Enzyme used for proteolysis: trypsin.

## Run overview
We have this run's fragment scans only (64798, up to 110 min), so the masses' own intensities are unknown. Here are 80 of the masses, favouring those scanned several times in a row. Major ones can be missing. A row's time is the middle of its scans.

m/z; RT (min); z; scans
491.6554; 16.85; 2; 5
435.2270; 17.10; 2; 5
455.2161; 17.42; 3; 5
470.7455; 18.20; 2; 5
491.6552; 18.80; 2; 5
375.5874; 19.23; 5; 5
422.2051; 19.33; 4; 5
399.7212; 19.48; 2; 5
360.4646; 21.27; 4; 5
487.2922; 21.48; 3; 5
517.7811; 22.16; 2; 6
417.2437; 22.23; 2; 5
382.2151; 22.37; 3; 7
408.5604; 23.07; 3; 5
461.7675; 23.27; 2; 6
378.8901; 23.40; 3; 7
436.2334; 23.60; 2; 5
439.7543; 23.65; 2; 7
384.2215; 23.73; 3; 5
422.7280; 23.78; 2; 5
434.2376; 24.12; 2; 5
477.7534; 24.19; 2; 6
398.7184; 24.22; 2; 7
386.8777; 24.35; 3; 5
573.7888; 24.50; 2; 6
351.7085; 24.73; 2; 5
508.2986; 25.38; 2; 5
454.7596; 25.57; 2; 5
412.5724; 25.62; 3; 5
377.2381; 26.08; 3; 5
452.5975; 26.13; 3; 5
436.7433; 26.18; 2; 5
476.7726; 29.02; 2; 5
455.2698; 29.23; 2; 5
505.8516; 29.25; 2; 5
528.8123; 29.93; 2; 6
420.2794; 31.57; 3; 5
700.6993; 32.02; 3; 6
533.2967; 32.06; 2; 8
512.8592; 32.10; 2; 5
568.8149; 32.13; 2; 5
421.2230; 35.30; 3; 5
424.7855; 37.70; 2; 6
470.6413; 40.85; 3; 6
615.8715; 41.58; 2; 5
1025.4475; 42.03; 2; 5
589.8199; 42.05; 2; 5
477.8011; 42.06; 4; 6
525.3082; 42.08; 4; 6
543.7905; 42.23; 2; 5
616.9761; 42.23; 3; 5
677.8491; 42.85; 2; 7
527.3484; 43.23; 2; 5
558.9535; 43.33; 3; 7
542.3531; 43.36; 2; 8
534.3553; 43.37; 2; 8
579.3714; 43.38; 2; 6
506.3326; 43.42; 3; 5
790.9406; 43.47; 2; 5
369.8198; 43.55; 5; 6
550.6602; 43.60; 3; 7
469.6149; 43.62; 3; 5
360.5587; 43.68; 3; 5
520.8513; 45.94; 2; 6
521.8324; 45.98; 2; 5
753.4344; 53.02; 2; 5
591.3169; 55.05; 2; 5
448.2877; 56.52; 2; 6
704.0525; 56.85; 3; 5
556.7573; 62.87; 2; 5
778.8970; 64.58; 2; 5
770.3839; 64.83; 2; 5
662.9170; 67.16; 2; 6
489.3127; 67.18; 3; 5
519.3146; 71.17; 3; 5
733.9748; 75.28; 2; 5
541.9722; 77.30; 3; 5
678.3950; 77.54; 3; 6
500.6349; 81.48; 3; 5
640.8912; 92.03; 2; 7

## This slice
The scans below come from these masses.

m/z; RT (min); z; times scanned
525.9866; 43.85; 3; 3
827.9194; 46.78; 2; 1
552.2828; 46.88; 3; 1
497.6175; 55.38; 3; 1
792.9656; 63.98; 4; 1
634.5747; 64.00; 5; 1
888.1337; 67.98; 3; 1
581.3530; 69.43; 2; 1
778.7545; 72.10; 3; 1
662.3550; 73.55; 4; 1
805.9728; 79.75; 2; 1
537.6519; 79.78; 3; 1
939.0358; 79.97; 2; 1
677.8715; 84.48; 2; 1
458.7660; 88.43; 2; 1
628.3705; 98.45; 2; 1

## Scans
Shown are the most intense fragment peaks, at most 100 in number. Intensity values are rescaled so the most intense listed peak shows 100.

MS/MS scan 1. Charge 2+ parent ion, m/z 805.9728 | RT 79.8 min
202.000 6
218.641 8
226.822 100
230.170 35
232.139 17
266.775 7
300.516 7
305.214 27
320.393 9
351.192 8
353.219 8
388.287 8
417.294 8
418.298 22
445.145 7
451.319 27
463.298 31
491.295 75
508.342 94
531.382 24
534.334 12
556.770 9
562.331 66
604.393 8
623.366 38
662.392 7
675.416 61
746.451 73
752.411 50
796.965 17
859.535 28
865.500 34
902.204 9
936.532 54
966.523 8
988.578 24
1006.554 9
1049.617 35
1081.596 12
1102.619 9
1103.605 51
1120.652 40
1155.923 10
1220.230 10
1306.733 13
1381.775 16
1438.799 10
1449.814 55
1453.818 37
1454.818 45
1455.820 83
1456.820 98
Assignments: whole tag (305.21); y1 (451.32); a1 (463.30); b1 (491.30); y2 (508.34); a2 (534.33); b2 (562.33); y3 (623.37); b3 (675.42); b4 (746.45); y4 (752.41); precursor-H2O++ (796.97); b5 (859.54); y5 (865.50); y6 (936.53); b6 (988.58); y7 (1049.62); b7 (1103.61); y8 (1120.65)
Leading candidate: [+304.2071]-WALALEDGK[+304.2071] (very strong, 99%)

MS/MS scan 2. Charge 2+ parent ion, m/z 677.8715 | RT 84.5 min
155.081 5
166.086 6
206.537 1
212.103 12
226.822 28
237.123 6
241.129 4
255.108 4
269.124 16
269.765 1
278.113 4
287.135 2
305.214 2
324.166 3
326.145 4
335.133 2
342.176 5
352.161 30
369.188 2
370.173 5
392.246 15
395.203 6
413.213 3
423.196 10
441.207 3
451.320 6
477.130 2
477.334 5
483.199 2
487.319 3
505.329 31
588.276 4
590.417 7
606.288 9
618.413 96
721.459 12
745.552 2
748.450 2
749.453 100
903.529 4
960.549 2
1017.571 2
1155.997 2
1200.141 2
Assignments: int. PG (155.08); y1 (166.09); int. PGG (212.10); y2 (237.12); int. PGGG (269.12); int. GGTA (287.14); whole tag (305.21); int. PGGGT (370.17); b1 (392.25); int. PGGGTA (441.21); a2 (477.33); b2-H2O (487.32); b2 (505.33); y7-H2O (588.28); a3 (590.42); y7 (606.29); b3 (618.41); a4 (721.46); b4 (749.45); b6 (903.53); b7 (960.55); b8 (1017.57)
Leading candidate: [+304.2071]-SILMPGGGTAF (very strong, 99%)

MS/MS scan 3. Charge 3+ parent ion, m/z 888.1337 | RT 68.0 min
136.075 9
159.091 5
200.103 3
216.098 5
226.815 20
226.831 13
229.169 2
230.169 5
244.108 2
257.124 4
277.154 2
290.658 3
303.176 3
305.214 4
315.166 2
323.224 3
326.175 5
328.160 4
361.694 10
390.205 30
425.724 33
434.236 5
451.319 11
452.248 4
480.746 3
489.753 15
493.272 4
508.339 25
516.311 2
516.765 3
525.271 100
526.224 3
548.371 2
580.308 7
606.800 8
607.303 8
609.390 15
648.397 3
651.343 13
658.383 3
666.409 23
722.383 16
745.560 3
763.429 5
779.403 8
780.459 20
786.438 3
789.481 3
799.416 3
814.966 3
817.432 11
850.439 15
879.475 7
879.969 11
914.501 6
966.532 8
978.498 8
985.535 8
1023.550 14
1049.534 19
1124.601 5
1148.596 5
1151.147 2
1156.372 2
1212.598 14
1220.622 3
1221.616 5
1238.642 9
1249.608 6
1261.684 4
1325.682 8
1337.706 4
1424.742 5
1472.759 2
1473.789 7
Assignments: imm. Y (136.08); imm. W (159.09); int. QA (200.10); int. NT (216.10); int. GW (244.11); int. GAQ (257.12); int. YL (277.15); whole tag (305.21); int. VNT (315.17); int. QAAG (328.16); y1 (451.32); b1 (452.25); y2 (508.34); b2-CH4SO (516.31); b2 (580.31); y3 (609.39); y4-H2O (648.40); b3 (651.34); b4-CH4SO (658.38); y4 (666.41); b4 (722.38); y5-NH3 (763.43); b5 (779.40); y5 (780.46); b6-CH4SO (786.44); b6 (850.44); b7-CH4SO (914.50); y6 (966.53); b7 (978.50); b8-CH4SO (985.54); y7 (1023.55); b8 (1049.53); y8 (1124.60); b9-CH4SO (1148.60); b9 (1212.60); y9-H2O (1220.62); y9-NH3 (1221.62); y9 (1238.64); b10-CH4SO (1261.68); b10 (1325.68); y10 (1337.71); b11 (1424.74)
Leading candidate: [+304.2071]-M[+15.9949]QAAGAQAYLVNTGWNGTGK[+304.2071] (very strong, 99%)

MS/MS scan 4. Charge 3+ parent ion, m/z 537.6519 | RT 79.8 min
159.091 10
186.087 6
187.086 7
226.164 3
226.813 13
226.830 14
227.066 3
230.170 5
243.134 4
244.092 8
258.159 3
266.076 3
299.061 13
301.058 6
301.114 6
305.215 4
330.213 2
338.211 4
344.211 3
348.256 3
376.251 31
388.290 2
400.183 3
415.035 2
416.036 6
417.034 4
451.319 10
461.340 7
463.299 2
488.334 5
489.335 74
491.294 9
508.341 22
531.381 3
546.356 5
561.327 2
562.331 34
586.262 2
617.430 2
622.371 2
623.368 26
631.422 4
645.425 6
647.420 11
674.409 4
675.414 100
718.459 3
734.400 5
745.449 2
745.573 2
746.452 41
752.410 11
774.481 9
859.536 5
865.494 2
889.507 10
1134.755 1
Same neutral mass as scan 1, at another charge and at about the same time. Shared peaks include that scan's b3, b4, b5, y1, y2, y3, y4 and y5.
Assignments: imm. W (159.09); y1++ (226.16); int. LE (243.13); whole tag (305.22); y1 (451.32); a1 (463.30); b1 (491.29); y2 (508.34); b2 (562.33); y3 (623.37); a3 (647.42); b3 (675.41); a4 (718.46); y4-H2O (734.40); b4 (746.45); y4 (752.41); b5 (859.54); y5 (865.49)
Leading candidate: [+304.2071]-WALALEDGK[+304.2071] (very strong, 99%)

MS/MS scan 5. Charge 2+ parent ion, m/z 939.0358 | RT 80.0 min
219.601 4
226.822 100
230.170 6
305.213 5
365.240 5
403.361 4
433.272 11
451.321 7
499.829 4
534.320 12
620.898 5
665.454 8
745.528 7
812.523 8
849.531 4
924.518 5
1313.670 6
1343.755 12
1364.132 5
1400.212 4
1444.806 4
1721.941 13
Assignments: whole tag (305.21); b1 (433.27); y1 (451.32); b2 (534.32); y3 (665.45); y4 (812.52); b9 (1313.67); y9 (1343.76); y10 (1444.81)
Leading candidate: [+304.2071]-QTPESFAFTLK[+304.2071] (very strong, 99%)

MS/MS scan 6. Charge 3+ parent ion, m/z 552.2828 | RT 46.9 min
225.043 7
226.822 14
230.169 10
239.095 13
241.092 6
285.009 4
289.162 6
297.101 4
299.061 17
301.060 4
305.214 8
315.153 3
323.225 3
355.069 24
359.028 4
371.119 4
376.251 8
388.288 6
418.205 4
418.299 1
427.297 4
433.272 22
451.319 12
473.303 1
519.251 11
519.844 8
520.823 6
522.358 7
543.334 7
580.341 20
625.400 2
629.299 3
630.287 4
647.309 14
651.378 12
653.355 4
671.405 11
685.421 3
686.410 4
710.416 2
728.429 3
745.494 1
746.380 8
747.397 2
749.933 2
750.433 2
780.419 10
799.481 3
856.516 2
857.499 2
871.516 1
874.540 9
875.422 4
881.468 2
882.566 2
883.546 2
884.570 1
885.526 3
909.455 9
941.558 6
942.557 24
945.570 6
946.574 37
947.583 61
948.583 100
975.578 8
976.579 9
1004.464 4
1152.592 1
Assignments: y2 (289.16); whole tag (305.21); y5-H2O++ (315.15); y3 (418.21); b1 (433.27); y4 (519.25); b2 (580.34); y5-H2O (629.30); y5-NH3 (630.29); y5 (647.31); b3 (651.38); y6 (746.38); b4 (780.42); y7 (875.42); a5 (881.47); b5 (909.46); y8 (1004.46)
Leading candidate: [+304.2071]-QFAEEVQTENR (very strong, 99%)

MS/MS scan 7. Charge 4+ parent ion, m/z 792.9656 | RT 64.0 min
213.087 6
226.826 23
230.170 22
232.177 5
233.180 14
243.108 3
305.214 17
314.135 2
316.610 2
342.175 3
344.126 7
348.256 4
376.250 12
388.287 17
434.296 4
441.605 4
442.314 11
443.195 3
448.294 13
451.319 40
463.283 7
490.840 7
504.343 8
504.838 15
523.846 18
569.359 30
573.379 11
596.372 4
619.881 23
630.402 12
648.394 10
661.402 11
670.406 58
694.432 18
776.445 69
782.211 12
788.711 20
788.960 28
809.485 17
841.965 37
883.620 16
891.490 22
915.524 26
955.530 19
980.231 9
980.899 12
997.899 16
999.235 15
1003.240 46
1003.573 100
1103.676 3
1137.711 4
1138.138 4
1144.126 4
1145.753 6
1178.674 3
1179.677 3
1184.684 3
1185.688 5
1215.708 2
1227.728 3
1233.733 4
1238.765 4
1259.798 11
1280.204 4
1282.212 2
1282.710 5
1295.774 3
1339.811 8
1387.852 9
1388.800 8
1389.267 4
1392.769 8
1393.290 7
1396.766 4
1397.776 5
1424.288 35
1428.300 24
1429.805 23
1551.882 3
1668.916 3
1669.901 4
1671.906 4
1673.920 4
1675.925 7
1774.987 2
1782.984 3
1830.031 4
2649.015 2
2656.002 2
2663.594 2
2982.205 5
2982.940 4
Assignments: int. PD (213.09); int. QN (243.11); whole tag (305.21); int. TPD (314.14); int. VQN (342.18); int. PDM (344.13); a1 (348.26); b1 (376.25); y1-NH3 (434.30); y2++ (442.31); int. PDMV (443.20); b3++ (448.29); y1 (451.32); b2 (463.28); b4++ (504.84); y3++ (523.85); b5++ (569.36); y4++ (573.38); int. YK[+304.2071] (596.37); b6++ (619.88); y5++ (630.40); b7-H2O++ (661.40); b7++ (670.41); y6++ (694.43); b9++ (776.45); precursor-NH3++++ (788.71); precursor-NH3++++ isotope (788.96); y8++ (809.49); b10++ (841.97); y2 (883.62); y10++ (915.52); b12++ (955.53); b5 (1137.71); y4 (1145.75); b6 (1238.77); y5 (1259.80); b7 (1339.81); y6 (1387.85); y16-NH3++ (1388.80); b9 (1551.88); y10 (1830.03)
Leading candidate: [+304.2071]-ASK[+304.2071]IETTPDMVQNVYK[+304.2071]K[+304.2071] (very strong, 99%)

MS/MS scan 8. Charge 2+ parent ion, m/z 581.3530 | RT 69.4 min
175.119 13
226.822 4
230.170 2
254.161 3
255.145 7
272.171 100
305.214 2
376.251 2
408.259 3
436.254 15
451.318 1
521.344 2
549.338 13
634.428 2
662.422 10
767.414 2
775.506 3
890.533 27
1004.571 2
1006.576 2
Assignments: y1 (175.12); y2-H2O (254.16); y2-NH3 (255.15); y2 (272.17); whole tag (305.21); a1 (408.26); b1 (436.25); a2 (521.34); b2 (549.34); a3 (634.43); b3 (662.42); b4 (775.51); b5 (890.53)
Leading candidate: [+304.2071]-MIIIDPR (very strong, 98%)

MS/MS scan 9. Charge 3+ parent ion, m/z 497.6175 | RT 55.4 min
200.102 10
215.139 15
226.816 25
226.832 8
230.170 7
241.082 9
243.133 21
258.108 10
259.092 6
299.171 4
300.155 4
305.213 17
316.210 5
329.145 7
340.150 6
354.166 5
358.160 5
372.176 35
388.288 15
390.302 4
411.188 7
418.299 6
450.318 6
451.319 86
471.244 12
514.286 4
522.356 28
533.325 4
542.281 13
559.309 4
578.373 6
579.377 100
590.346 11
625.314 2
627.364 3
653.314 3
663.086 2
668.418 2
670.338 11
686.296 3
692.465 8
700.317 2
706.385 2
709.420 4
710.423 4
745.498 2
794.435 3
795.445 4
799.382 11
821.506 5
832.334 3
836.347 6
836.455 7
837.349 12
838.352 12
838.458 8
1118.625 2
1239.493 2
Assignments: int. AQ (200.10); a2 (215.14); int. EE-H2O (241.08); b2 (243.13); int. QE (258.11); int. EE (259.09); int. VAQ (299.17); int. EVA (300.16); whole tag (305.21); int. AQE (329.15); int. EEV-H2O (340.15); b3-H2O (354.17); int. EEV (358.16); b3 (372.18); y1 (451.32); b4 (471.24); a5 (514.29); y2 (522.36); b5 (542.28); y3 (579.38); b6-NH3 (653.31); b6 (670.34); y4 (692.47); b7 (799.38); y5 (821.51)
Leading candidate: LEEVAQELGAK[+304.2071] (very strong, 99%)

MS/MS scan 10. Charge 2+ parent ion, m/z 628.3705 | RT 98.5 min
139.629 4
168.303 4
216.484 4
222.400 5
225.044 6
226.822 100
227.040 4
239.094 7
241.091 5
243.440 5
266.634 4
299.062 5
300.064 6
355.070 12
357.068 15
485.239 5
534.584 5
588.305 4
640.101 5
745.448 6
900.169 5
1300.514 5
Assignments: nothing assigned
Leading candidate: unassigned

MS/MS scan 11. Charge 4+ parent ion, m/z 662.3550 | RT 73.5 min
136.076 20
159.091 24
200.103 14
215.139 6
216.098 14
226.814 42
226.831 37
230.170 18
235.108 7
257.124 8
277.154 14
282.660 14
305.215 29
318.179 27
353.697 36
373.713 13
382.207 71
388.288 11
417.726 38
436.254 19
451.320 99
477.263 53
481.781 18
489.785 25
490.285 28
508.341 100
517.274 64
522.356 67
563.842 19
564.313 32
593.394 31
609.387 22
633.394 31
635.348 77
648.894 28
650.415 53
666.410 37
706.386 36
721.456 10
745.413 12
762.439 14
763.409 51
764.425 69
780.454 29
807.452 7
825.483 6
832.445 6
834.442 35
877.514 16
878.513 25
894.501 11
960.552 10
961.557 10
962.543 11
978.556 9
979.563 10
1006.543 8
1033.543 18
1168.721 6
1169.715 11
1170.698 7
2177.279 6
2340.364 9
Against scan 3, the neutral mass is about 15.99 Da lighter. Recurring here: that scan's y1, y2, y3, y4 and y5. Moved by the same mass: that scan's b1 to 436.25, b2 to 564.31, b3 to 635.35, b4 to 706.39, b5 to 763.41.
Assignments: imm. Y (136.08); imm. W (159.09); int. AAG (200.10); int. GTG (216.10); int. GAQ (257.12); whole tag (305.22); b1 (436.25); y1 (451.32); y2 (508.34); b2 (564.31); y3 (609.39); b3 (635.35); y4 (666.41); b4 (706.39); y5-H2O (762.44); b5 (763.41); y5 (780.45); b6 (834.44); b8 (1033.54)
Leading candidate: [+304.2071]-MQAAGAQAYLVNTGWNGTGK[+304.2071] (very strong, 99%)

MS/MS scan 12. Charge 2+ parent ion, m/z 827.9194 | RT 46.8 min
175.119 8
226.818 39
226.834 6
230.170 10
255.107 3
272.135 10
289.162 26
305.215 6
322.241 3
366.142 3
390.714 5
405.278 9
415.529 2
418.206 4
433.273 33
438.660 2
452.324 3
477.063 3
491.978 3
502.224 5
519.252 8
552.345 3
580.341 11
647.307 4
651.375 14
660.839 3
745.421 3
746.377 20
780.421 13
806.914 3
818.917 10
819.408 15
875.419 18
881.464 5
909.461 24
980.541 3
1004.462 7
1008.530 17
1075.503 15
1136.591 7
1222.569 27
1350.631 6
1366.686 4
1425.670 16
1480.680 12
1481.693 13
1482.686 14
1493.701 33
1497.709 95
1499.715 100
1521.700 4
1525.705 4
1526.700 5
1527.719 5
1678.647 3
Same neutral mass as scan 6, at another charge and at about the same time. The peaks in common include that scan's b5, y2, y3, y4, y5, y6, y7 and y8.
Assignments: y1 (175.12); y2-NH3 (272.14); y2 (289.16); whole tag (305.22); a1 (405.28); y3 (418.21); b1 (433.27); y4-NH3 (502.22); y4 (519.25); a2 (552.35); b2 (580.34); y5 (647.31); b3 (651.38); y6 (746.38); b4 (780.42); precursor-H2O++ (818.92); precursor-NH3++ (819.41); y7 (875.42); a5 (881.46); b5 (909.46); a6 (980.54); y8 (1004.46); b6 (1008.53); y9 (1075.50); b7 (1136.59); y10 (1222.57); b9 (1366.69)
Leading candidate: [+304.2071]-QFAEEVQTENR (very strong, 99%)

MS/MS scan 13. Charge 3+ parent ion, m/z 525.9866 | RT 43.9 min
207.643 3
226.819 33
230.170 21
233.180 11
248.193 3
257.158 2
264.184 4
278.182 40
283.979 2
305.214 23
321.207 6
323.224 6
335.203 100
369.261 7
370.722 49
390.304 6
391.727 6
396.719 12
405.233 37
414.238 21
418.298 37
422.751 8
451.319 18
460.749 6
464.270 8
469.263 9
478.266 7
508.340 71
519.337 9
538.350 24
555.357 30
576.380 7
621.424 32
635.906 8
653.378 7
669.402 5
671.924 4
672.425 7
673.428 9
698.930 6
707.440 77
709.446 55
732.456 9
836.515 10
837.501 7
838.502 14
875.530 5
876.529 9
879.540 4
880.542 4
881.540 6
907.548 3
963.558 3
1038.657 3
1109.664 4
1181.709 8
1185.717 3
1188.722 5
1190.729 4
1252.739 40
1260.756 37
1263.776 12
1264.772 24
Assignments: b2++ (278.18); whole tag (305.21); b3++ (335.20); b4++ (370.72); a1 (390.30); b5-H2O++ (405.23); b5++ (414.24); b1 (418.30); y1 (451.32); b6-H2O++ (469.26); b6++ (478.27); y2 (508.34); b2 (555.36); y3 (621.42); b3 (669.40); y4-NH3 (732.46); y5 (836.52); y6 (907.55)
Leading candidate: [+304.2071]-LHNASQLGK[+304.2071] (very strong, 99%)

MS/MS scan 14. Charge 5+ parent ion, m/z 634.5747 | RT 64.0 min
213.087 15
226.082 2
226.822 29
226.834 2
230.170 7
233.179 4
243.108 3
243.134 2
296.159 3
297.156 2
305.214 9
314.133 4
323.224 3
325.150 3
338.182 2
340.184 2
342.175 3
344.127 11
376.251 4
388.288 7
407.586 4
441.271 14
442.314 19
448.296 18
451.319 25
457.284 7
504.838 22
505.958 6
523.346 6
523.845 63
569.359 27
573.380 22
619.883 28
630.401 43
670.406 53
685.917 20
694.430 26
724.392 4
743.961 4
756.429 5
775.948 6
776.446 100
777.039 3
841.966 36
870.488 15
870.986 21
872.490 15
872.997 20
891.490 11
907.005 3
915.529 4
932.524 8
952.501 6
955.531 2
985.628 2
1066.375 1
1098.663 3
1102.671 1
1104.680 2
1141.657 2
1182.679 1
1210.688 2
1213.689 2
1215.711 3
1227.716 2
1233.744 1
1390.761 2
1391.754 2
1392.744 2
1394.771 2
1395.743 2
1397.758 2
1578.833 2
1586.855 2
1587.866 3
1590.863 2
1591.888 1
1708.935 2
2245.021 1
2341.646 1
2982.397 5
Same neutral mass as scan 7, at another charge and at about the same time. The peaks in common include scan 7's b12++, y1, y2++, y3++, y4++, y5++, y6++ and y10++.
Assignments: int. PD (213.09); int. QN (243.11); int. IE (243.13); whole tag (305.21); int. TPD (314.13); int. VQN (342.18); int. PDM (344.13); b1 (376.25); y2++ (442.31); b3++ (448.30); y1 (451.32); b4++ (504.84); y3++ (523.85); b5++ (569.36); y4++ (573.38); b6++ (619.88); y5++ (630.40); b7++ (670.41); y6-NH3++ (685.92); y6++ (694.43); y7++ (743.96); b9++ (776.45); b10++ (841.97); y10-NH3++ (907.01); y10++ (915.53); b12++ (955.53)
Leading candidate: [+304.2071]-ASK[+304.2071]IETTPDMVQNVYK[+304.2071]K[+304.2071] (very strong, 98%)

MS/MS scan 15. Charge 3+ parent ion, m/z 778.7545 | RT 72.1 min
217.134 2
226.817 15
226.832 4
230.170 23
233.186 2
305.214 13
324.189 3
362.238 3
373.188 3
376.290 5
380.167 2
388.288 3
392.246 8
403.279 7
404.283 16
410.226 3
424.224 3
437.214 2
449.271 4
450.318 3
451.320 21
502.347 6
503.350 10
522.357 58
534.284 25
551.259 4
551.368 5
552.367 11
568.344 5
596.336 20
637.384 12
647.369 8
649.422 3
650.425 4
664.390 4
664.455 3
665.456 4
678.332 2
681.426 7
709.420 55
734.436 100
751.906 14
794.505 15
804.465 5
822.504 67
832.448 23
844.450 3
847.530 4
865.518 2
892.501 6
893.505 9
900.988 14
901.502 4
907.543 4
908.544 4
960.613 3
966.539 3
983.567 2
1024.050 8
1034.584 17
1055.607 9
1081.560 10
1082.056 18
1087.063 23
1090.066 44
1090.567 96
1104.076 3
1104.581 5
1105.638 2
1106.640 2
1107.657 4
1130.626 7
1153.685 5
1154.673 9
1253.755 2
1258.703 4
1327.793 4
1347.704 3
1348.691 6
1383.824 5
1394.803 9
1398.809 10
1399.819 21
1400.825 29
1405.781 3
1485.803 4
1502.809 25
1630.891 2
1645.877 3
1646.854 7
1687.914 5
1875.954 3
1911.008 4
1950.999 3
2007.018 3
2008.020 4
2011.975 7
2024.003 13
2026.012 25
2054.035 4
Assignments: whole tag (305.21); b1 (362.24); y3 (437.21); b3 (534.28); y4 (551.26); b4 (647.37); y9++ (751.91); b6 (832.45); y11++ (844.45); b11++ (892.50); y12++ (900.99); y5-NH3 (966.54); y5 (983.57); y6 (1130.63); y7 (1258.70); y9-NH3 (1485.80); y9 (1502.81); y10 (1630.89); y11 (1687.91)
Leading candidate: [+304.2071]-GGDLGQPFQFK[+304.2071]NFRD (strong, 90%)
Looks chimeric with: [+304.2071]-VVFNEITK[+304.2071] (2+), giving y1 (451.32); b2 (503.35); y2 (552.37); y3 (665.46); b5 (893.51); y5 (908.54); y6 (1055.61); y7 (1154.67)

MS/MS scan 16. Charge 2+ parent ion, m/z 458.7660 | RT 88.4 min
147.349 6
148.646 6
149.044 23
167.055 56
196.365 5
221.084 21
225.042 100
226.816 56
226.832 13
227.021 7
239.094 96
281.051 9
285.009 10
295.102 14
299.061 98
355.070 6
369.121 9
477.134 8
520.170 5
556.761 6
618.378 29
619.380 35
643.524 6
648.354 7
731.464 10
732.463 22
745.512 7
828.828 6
Assignments: nothing assigned
Leading candidate: no peptide assigned

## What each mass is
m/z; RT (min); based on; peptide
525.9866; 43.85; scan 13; [+304.2071]-LHNASQLGK[+304.2071]
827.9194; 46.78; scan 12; [+304.2071]-QFAEEVQTENR
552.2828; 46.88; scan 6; [+304.2071]-QFAEEVQTENR
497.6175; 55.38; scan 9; LEEVAQELGAK[+304.2071]
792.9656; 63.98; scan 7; [+304.2071]-ASK[+304.2071]IETTPDMVQNVYK[+304.2071]K[+304.2071]
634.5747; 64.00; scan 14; [+304.2071]-ASK[+304.2071]IETTPDMVQNVYK[+304.2071]K[+304.2071]
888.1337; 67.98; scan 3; [+304.2071]-M[+15.9949]QAAGAQAYLVNTGWNGTGK[+304.2071]
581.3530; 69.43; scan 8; [+304.2071]-MIIIDPR
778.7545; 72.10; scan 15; [+304.2071]-GGDLGQPFQFK[+304.2071]NFRD
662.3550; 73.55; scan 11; [+304.2071]-MQAAGAQAYLVNTGWNGTGK[+304.2071]
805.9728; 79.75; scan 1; [+304.2071]-WALALEDGK[+304.2071]
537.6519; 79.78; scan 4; [+304.2071]-WALALEDGK[+304.2071]
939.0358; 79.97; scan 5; [+304.2071]-QTPESFAFTLK[+304.2071]
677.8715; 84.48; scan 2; [+304.2071]-SILMPGGGTAF
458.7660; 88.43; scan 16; not assigned
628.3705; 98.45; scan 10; not assigned